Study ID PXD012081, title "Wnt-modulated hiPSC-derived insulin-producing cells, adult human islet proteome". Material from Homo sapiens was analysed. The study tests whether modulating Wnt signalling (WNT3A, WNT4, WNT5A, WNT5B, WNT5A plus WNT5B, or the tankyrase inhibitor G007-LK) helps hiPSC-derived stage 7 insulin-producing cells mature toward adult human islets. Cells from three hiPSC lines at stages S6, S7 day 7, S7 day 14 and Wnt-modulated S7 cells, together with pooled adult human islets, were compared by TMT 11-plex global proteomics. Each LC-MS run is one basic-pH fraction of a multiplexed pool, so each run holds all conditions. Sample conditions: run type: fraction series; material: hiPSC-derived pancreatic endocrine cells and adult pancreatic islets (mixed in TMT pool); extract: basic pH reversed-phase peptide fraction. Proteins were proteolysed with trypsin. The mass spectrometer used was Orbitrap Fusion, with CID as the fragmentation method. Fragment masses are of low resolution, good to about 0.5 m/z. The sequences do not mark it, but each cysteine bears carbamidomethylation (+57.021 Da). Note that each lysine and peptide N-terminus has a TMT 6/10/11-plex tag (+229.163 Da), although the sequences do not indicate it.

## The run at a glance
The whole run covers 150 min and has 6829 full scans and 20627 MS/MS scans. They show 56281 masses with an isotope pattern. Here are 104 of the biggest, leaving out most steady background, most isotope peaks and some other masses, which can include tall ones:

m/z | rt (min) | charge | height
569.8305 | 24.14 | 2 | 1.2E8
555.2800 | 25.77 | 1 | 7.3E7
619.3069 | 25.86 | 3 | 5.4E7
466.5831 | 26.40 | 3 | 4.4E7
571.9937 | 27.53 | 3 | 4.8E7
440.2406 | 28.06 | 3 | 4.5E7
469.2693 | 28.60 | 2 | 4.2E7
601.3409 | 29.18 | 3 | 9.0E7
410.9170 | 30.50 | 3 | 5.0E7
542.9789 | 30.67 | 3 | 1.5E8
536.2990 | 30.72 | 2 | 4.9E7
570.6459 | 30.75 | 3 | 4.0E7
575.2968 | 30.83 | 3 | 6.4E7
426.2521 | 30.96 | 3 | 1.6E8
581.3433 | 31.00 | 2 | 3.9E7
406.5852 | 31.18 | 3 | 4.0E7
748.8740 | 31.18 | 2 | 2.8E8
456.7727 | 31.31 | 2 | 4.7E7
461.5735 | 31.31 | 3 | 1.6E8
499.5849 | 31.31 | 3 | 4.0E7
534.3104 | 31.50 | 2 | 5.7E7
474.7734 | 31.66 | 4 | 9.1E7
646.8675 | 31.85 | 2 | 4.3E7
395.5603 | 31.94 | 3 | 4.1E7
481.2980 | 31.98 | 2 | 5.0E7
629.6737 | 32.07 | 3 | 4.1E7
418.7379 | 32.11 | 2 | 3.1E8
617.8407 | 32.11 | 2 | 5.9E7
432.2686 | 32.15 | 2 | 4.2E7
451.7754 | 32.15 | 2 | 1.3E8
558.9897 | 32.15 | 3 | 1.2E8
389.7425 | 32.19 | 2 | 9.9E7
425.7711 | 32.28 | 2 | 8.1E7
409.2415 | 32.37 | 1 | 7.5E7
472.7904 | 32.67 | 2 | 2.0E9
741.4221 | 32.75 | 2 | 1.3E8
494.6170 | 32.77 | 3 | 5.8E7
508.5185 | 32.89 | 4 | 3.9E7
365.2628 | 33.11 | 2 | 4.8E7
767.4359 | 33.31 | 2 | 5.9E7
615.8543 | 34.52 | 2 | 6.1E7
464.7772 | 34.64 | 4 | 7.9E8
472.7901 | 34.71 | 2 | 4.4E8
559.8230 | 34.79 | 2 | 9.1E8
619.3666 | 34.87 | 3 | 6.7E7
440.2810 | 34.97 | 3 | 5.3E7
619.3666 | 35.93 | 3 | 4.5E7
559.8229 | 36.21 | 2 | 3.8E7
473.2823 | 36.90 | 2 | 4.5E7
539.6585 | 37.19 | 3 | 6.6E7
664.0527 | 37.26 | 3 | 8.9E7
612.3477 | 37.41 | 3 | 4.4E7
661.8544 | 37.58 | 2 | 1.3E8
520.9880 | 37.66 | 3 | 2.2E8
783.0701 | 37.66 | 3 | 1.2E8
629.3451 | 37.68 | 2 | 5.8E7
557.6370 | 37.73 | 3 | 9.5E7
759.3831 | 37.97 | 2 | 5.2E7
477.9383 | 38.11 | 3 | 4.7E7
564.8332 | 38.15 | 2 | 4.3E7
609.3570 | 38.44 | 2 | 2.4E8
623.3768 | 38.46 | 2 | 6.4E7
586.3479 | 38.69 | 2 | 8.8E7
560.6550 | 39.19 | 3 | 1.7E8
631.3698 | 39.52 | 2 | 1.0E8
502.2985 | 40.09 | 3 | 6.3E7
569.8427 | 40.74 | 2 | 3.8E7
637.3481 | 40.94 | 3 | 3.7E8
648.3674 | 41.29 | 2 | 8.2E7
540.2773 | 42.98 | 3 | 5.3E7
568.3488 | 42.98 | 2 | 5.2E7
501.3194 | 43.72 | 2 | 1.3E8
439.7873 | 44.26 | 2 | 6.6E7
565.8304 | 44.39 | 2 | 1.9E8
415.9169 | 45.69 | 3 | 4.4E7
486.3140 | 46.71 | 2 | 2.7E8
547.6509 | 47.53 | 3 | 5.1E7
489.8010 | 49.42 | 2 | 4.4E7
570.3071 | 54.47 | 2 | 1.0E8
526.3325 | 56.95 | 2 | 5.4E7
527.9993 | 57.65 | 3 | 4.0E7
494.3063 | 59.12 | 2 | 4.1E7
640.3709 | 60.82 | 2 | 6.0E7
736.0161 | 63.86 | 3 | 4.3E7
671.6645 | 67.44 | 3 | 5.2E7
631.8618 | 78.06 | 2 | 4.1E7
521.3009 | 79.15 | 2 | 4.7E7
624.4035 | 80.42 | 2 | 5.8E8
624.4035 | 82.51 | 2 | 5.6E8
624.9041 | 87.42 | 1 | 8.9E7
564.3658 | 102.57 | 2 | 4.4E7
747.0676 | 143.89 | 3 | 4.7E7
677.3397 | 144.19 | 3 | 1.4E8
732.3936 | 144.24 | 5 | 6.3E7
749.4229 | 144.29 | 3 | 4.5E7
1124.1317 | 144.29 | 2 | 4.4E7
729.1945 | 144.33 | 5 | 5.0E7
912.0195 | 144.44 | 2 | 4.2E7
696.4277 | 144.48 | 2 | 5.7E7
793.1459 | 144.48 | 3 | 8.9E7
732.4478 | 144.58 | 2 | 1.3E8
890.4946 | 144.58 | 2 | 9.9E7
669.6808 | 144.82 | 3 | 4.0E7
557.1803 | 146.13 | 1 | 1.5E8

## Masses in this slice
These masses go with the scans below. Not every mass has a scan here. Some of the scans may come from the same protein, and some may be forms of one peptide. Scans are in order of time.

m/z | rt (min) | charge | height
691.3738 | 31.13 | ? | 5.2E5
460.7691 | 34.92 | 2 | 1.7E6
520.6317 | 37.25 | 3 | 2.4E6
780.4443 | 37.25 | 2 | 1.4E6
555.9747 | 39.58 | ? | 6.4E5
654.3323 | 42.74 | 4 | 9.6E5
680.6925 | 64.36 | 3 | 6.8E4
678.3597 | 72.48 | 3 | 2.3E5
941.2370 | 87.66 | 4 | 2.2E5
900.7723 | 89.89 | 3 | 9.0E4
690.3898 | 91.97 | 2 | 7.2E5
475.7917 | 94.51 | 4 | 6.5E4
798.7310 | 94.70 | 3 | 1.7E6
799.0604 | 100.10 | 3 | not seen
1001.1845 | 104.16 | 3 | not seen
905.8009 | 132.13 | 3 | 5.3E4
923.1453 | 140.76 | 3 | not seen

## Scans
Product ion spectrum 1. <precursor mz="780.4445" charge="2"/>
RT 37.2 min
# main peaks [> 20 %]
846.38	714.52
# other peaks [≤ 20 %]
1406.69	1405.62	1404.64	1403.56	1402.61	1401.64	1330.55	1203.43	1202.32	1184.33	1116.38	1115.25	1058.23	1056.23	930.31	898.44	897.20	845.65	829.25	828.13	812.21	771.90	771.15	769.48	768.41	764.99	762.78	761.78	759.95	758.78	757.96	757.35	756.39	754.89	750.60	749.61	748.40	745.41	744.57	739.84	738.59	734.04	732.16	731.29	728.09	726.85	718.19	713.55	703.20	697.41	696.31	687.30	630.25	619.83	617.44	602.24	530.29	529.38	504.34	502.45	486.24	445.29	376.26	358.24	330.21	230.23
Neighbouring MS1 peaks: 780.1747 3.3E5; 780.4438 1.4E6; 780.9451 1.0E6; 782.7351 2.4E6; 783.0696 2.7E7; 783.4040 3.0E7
Ion assignments: 376.26 is y1; 504.34 is y2; 714.52 is y4; 930.31 is y6; 445.29 is b2; 630.25 is b4; 731.29 is b5; 846.38 is b6; 696.31 is y4-H2O; 713.55 is b5-H2O; 732.16 is b5 M+1
Call: QSGQTDPLQK (0.99)
Protein: Ras GTPase-activating-like protein IQGAP1 (IQGAP1, P46940)

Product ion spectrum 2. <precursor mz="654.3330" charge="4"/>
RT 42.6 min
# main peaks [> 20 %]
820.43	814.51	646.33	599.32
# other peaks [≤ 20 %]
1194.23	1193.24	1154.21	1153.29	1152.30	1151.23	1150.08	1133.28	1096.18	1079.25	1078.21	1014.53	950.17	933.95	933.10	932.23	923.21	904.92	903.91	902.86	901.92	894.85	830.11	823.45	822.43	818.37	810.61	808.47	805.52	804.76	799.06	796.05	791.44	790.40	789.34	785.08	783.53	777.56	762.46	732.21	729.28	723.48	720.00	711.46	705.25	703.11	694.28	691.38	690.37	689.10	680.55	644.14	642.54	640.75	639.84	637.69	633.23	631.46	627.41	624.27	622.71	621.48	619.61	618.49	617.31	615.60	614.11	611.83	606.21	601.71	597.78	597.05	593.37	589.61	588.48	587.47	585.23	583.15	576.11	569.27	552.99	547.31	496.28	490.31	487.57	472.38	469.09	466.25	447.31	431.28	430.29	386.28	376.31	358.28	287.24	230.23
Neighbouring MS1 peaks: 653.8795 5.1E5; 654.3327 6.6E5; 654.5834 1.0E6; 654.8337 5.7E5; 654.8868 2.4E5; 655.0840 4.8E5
Ion assignments: 430.29 is y4; 606.21 is y11++; 599.32 is y14+++; 637.69 is y15+++; 705.25 is b4; 820.43 is b5; 646.33 is b7++; 703.11 is b8++; 823.45 is b11++; 814.51 is b11-H2O++ or b18+++; 431.28 is y4 M+1
Call: GCEEDKNLPSGYGYRPASR (0.99)
Protein: Inositol hexakisphosphate and diphosphoinositol-pentakisphosphate kinase 2 (PPIP5K2, O43314)

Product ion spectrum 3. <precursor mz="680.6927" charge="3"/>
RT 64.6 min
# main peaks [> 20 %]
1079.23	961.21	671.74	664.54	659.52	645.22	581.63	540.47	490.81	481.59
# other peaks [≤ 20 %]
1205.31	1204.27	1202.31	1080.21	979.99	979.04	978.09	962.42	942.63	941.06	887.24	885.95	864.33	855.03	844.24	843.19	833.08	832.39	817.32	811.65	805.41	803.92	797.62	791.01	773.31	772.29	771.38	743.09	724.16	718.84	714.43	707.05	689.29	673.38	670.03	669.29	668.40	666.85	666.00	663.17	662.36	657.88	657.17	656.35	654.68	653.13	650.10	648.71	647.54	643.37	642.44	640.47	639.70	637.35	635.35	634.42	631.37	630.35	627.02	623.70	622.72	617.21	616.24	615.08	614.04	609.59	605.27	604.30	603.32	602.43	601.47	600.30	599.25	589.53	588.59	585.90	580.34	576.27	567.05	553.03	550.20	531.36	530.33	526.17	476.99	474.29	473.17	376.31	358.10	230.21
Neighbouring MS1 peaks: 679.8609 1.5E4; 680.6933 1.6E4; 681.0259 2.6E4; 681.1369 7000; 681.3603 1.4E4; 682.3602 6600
Ion assignments: 604.30 is y3; 864.33 is y5; 961.21 is y6; 843.19 is b7; 490.81 is b8++; 1079.23 is b9; 540.47 is b9++; 637.35 is b11++; 358.10 is y1-H2O; 653.13 is b5-H2O; 481.59 is b8-H2O++ or y6++; 605.27 is y3 M+1; 844.24 is b7 M+1; 1080.21 is b9 M+1
Call: DGGPDTAHVPPYPMK (0.99)
Protein: Probable E3 ubiquitin-protein ligase HECTD4 (HECTD4, Q9Y4D8)

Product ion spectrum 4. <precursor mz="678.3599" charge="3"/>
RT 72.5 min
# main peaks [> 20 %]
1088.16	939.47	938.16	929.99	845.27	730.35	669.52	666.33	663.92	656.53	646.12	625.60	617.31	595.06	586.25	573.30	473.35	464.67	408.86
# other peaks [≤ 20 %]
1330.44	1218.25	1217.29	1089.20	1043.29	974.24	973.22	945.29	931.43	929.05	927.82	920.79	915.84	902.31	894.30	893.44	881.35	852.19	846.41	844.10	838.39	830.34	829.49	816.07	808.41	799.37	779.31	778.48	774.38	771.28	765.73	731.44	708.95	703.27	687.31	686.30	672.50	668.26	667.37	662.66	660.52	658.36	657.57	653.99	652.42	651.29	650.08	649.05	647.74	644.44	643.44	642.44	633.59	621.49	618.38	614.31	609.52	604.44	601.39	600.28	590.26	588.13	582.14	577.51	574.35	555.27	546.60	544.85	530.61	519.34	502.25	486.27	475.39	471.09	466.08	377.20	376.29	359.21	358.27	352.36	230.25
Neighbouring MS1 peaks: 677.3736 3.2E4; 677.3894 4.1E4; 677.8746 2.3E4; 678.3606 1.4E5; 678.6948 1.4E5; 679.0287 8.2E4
Ion assignments: 519.34 is y4; 590.26 is y5; 703.27 is y6; 408.86 is y7++; 473.35 is y8++; 530.61 is y9++; 595.06 is y10++; 652.42 is y11++; 708.95 is y12++; 774.38 is y13++; 838.39 is y14++; 358.27 is b1; 486.27 is b2; 617.31 is b3; 730.35 is b4; 845.27 is b5; 973.22 is b6; 544.85 is b7++; 1217.29 is b8; 1330.44 is b9; 929.99 is b14++; 502.25 is y4-NH3; 686.30 is y6-NH3; 799.37 is y7-NH3; 643.44 is y11-H2O++; 829.49 is y14-H2O++; 618.38 is b3 M+1; 687.31 is y6-NH3 M+1; 731.44 is b4 M+1; 846.41 is b5 M+1; 974.24 is b6 M+1; 1218.25 is b8 M+1
Call: QQMLDQDELLASTRR (0.99)
Protein: Kinesin heavy chain isoform 5C (KIF5C, O60282)

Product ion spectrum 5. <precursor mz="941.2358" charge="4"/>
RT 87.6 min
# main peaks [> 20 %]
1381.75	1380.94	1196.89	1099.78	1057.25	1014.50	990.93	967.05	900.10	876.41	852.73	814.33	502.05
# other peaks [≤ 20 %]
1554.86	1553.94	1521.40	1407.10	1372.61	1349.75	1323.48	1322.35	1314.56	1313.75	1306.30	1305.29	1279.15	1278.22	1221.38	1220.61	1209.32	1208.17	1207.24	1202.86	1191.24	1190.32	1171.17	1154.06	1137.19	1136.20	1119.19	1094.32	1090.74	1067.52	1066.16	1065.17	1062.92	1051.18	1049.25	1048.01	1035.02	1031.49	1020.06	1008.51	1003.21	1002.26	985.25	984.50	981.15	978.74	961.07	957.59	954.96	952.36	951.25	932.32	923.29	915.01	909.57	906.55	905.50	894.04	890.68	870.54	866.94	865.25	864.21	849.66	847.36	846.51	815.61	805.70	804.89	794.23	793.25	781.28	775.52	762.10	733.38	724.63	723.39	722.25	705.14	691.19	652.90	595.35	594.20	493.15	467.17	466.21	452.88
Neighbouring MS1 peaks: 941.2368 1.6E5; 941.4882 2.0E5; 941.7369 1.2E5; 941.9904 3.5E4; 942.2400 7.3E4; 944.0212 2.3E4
Ion assignments: 466.21 is y3; 594.20 is y4; 722.25 is y5; 793.25 is y6; 864.21 is y7; 951.25 is y8; 1065.17 is y9; 1207.24 is y11; 1380.94 is y23++; 1002.26 is b7; 502.05 is b7++; 978.74 is b13++; 1171.17 is b17++; 781.28 is b17+++; 1220.61 is b18++; 814.33 is b18+++; 1278.22 is b19++; 852.73 is b19+++; 1313.75 is b20++; 876.41 is b20+++; 900.10 is b21+++; 967.05 is b23+++; 990.93 is b24+++; 1154.06 is b28+++; 1196.89 is b29+++; 984.50 is b7-H2O or b24-H2O+++; 467.17 is y3 M+1; 723.39 is y5 M+1; 794.23 is y6 M+1; 865.25 is y7 M+1; 1003.21 is b7 M+1; 1066.16 is y9 M+1; 1208.17 is y11 M+1
Call: RQSGQTDPLQKEELQSGVDAANSAAQQYQR (0.99)
Protein: Ras GTPase-activating-like protein IQGAP1 (IQGAP1, P46940)

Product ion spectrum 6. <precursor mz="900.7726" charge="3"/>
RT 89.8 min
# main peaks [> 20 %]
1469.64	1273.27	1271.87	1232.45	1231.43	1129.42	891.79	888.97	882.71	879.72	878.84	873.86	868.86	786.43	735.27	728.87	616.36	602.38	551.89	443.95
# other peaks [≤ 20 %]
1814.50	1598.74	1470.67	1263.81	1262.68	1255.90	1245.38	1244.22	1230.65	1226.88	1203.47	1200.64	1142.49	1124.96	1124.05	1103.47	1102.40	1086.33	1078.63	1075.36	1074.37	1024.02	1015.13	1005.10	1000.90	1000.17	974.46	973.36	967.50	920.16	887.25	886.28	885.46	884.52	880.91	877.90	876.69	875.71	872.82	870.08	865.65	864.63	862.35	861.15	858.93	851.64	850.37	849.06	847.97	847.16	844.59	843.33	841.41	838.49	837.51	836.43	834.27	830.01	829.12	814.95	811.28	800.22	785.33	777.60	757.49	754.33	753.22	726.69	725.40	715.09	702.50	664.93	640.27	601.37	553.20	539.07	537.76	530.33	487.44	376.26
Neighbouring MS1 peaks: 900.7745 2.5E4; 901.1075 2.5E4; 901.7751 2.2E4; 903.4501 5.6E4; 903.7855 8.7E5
Ion assignments: 553.20 is y4; 640.27 is y5; 753.22 is y6; 1129.42 is y9; 1469.64 is y12; 735.27 is y12++; 1598.74 is y13; 864.63 is y14++; 1814.50 is y15; 1200.64 is y18++; 757.49 is b3; 443.95 is b4++; 973.36 is b5; 487.44 is b5++; 551.89 is b6++; 1231.43 is b7; 616.36 is b7++; 664.93 is b8++; 728.87 is b9++; 786.43 is b10++; 843.33 is b11++; 974.46 is b13++; 1074.37 is b15++; 1263.81 is b18++; 376.26 is y3-NH3; 777.60 is b10-H2O++; 754.33 is y6 M+1; 1232.45 is b7 M+1; 1470.67 is y12 M+1
Call: AKVESEEPQDNDFLSCMSR (0.98)
Protein: Transmembrane protein 59-like (TMEM59L, Q9UK28)

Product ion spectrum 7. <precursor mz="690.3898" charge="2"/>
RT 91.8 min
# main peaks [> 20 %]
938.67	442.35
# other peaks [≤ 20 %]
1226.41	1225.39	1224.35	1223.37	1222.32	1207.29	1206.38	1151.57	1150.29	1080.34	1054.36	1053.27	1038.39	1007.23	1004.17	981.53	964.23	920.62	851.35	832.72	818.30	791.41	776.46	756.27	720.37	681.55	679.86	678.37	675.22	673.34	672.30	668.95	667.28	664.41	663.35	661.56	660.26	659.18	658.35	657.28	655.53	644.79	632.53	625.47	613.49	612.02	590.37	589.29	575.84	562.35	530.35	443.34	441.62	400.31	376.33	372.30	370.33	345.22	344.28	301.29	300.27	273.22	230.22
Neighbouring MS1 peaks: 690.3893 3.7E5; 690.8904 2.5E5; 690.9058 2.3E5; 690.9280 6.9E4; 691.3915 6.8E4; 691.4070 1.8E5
Ion assignments: 376.33 is y1; 562.35 is y2; 663.35 is y3; 720.37 is y4; 791.41 is y5; 938.67 is y6; 442.35 is b2; 589.29 is b3; 660.26 is b4; 920.62 is y6-H2O; 681.55 is p-H2O++; 443.34 is b2 M+1; 664.41 is y3 M+1
Call: PN(deam)FAGTWK (0.99)
Protein: Cellular retinoic acid-binding protein 1 (CRABP1, P29762)

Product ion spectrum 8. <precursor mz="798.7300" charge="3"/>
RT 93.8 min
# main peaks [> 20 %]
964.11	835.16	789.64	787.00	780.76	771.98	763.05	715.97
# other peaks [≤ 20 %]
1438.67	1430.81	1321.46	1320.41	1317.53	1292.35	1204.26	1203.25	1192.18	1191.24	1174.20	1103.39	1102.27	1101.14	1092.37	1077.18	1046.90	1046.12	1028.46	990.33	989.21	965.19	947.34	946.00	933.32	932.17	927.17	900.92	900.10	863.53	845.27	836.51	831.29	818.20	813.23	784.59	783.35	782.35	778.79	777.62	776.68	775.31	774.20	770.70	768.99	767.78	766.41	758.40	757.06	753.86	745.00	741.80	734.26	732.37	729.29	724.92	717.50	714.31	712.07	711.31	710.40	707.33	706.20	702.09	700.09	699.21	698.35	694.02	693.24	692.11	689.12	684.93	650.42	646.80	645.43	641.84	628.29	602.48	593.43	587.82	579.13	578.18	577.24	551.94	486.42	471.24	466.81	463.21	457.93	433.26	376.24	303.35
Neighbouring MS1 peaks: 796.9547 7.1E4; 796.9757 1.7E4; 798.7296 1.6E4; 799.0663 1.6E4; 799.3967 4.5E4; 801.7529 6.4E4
Ion assignments: 463.21 is y3; 577.24 is y4; 706.20 is y5; 835.16 is y6; 964.11 is y7; 1077.18 is y8; 1191.24 is y9; 1292.35 is y10; 646.80 is y10++; 782.35 is y13++; 471.24 is b2; 732.37 is b5; 831.29 is b6; 932.17 is b7; 1102.27 is b9; 551.94 is b9++; 602.48 is b10++; 1317.53 is b11; 715.97 is b12++; 780.76 is b13++; 593.43 is b10-H2O++; 650.42 is b11-H2O++; 578.18 is y4 M+1; 933.32 is b7 M+1; 965.19 is y7 M+1; 1103.39 is b9 M+1; 1192.18 is y9 M+1
Call: QLSSSVTGLTNIEEENCQR (0.99)
Protein: Ras GTPase-activating-like protein IQGAP1 (IQGAP1, P46940)

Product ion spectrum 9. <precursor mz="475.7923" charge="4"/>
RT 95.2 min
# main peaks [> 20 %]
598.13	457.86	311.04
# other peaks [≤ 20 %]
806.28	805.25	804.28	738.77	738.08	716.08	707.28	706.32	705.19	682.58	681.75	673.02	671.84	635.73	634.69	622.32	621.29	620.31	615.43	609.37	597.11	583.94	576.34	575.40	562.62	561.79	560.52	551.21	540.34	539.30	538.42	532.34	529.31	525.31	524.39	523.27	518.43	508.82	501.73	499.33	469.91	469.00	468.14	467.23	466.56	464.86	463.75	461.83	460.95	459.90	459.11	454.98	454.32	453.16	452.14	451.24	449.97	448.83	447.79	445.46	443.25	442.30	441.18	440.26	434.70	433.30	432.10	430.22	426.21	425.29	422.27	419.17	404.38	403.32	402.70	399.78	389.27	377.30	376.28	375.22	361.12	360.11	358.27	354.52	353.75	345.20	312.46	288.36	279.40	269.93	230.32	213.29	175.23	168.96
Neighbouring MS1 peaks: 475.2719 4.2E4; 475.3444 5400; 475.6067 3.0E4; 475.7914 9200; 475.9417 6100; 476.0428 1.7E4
Ion assignments: 288.36 is y2; 425.29 is y3; 538.42 is y4; 609.37 is y5; 706.32 is y6; 353.75 is y6++; 615.43 is y11++; 358.27 is b1; 598.13 is b9++; 681.75 is b11++; 426.21 is y3 M+1; 539.30 is y4 M+1; 707.28 is y6 M+1
Call: QLSLARPQAPALHLR (0.99)
Protein: Growth/differentiation factor 15 (GDF15, Q99988)

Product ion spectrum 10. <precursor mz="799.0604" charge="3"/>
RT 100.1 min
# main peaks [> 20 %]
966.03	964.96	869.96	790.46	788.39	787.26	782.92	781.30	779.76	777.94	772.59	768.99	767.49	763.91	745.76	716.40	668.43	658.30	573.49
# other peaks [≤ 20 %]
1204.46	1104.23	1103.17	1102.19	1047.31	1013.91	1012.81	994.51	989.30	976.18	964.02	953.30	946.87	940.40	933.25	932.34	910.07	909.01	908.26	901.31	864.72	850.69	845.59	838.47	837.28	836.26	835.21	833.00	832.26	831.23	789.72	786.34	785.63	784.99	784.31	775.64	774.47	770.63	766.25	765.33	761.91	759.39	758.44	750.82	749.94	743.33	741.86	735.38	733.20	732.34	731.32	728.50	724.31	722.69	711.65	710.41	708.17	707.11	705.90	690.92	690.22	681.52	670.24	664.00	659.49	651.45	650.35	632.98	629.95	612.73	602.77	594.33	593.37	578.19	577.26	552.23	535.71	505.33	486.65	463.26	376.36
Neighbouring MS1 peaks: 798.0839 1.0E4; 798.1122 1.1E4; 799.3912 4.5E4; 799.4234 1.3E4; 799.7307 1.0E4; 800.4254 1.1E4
Ion assignments: 463.26 is y3; 577.26 is y4; 835.21 is y6; 552.23 is b9++; 602.77 is b10++; 716.40 is b12++; 781.30 is b13++; 845.59 is b14++; 1047.31 is b17++; 910.07 is b15++ or y16-H2O++
Call: Q(deam)LSSSVTGLTNIEEENCQR (0.35); QLSSSVTGLTN(deam)IEEENCQR (0.10)
The doubt is over which residue is modified.
Protein: Ras GTPase-activating-like protein IQGAP1 (IQGAP1, P46940), if the peptide is right

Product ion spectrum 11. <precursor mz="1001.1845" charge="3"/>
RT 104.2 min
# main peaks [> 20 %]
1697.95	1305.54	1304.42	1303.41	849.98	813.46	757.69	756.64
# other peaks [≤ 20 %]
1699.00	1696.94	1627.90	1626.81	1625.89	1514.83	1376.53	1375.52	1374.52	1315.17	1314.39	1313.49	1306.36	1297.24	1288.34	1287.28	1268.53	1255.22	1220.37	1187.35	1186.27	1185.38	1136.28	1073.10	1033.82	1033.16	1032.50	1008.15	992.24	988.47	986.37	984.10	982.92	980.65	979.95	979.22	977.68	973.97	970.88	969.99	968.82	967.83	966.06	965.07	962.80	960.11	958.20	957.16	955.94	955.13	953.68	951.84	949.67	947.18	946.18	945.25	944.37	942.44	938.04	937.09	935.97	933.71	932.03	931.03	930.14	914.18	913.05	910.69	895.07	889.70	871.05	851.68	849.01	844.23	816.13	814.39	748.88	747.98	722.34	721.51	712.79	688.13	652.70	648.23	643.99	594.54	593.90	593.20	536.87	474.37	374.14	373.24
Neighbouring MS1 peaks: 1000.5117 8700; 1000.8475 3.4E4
Ion assignments: no ion series assigned
Call: unknown

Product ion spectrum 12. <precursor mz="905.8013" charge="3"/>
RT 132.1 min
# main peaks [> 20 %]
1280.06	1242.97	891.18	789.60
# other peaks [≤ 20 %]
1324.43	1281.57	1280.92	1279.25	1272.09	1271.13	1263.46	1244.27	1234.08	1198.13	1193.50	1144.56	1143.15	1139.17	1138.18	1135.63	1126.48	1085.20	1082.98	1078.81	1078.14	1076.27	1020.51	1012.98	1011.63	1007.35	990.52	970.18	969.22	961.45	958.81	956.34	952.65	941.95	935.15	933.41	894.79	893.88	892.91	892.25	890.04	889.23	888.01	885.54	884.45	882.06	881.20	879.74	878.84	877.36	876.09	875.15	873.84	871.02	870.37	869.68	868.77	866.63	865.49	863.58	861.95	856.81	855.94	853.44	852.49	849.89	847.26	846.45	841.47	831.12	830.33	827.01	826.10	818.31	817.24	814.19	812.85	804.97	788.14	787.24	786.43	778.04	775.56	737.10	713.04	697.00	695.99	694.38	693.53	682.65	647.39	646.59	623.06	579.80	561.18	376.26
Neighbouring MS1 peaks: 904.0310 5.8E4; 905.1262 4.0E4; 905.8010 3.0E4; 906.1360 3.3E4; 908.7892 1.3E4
Ion assignments: 1324.43 is y12; 891.18 is y14++; 1078.14 is y17++; 1193.50 is y19++; 789.60 is b10++; 956.34 is b13++; 1020.51 is b14++; 1085.20 is b15++; 1135.63 is b16++; 1242.97 is b18++; 1271.13 is b19++
Call: TTEINFKVGEGFEEETVDGR (0.99)
Protein: Cellular retinoic acid-binding protein 1 (CRABP1, P29762)

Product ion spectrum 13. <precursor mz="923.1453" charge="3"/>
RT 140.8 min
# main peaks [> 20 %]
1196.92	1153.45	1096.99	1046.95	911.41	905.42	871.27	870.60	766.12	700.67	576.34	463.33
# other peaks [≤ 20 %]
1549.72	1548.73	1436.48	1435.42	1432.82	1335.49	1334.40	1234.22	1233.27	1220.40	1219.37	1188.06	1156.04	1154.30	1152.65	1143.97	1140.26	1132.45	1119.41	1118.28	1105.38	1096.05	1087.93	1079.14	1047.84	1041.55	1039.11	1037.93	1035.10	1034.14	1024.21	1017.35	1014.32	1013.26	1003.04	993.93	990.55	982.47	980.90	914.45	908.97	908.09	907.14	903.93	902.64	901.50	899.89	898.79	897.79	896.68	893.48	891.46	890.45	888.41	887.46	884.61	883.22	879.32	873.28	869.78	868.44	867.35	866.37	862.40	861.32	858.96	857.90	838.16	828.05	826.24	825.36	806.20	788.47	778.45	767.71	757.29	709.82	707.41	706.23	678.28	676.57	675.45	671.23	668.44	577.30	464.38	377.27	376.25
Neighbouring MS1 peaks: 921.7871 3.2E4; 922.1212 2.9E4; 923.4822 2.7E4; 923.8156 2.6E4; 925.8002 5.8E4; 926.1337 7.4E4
Ion assignments: 376.25 is y1; 463.33 is y2; 675.45 is y4; 788.47 is y5; 905.42 is b6; 1105.38 is b8; 1548.73 is b12; 825.36 is b13++; 990.55 is b16++; 1046.95 is b17++; 1153.45 is b19++; 1196.92 is b20++; 887.46 is b6-H2O; 766.12 is b12-H2O++; 576.34 is y3 or b3; 1096.99 is b18++ or y18++; 377.27 is y1 M+1; 464.38 is y2 M+1; 676.57 is y4 M+1; 1549.72 is b12 M+1
Call: ADCPTMEAQTTLTTNDIVISK (0.99)
Protein: Protein Red (IK, Q13123)

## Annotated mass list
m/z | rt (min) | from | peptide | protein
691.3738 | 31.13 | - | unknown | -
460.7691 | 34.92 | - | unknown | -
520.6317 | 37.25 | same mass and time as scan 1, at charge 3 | QSGQTDPLQK | IQGAP1
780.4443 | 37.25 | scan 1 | QSGQTDPLQK | IQGAP1
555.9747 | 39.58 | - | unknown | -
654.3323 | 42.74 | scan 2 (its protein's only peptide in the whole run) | GCEEDKNLPSGYGYRPASR | PPIP5K2 (rests on one peptide)
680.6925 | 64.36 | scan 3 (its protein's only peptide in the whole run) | DGGPDTAHVPPYPMK | HECTD4 (rests on one peptide)
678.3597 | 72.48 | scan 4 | QQMLDQDELLASTRR | KIF5C
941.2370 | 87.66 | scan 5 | RQSGQTDPLQKEELQSGVDAANSAAQQYQR | IQGAP1
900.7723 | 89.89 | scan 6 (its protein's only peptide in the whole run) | AKVESEEPQDNDFLSCMSR | TMEM59L (rests on one peptide)
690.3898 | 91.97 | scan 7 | PN(deam)FAGTWK | CRABP1
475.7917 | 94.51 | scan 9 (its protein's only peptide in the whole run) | QLSLARPQAPALHLR | GDF15 (rests on one peptide)
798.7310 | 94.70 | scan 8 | QLSSSVTGLTNIEEENCQR | IQGAP1
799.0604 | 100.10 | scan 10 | Q(deam)LSSSVTGLTNIEEENCQR (only a guess) | IQGAP1, if the peptide is right
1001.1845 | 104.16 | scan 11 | unknown | -
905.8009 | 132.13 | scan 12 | TTEINFKVGEGFEEETVDGR | CRABP1
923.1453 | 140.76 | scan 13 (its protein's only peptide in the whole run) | ADCPTMEAQTTLTTNDIVISK | IK (rests on one peptide)

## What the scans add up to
- Scans 1, 5 and 8: 3 peptides of Ras GTPase-activating-like protein IQGAP1 (IQGAP1, P46940). These scans cover residues 358-387 and 478-496 of its 1657 residues. Scan 10 may belong here too.
- Scans 7 and 12: 2 peptides of Cellular retinoic acid-binding protein 1 (CRABP1, P29762). These scans cover residues 2-9 and 61-80 of its 137 residues.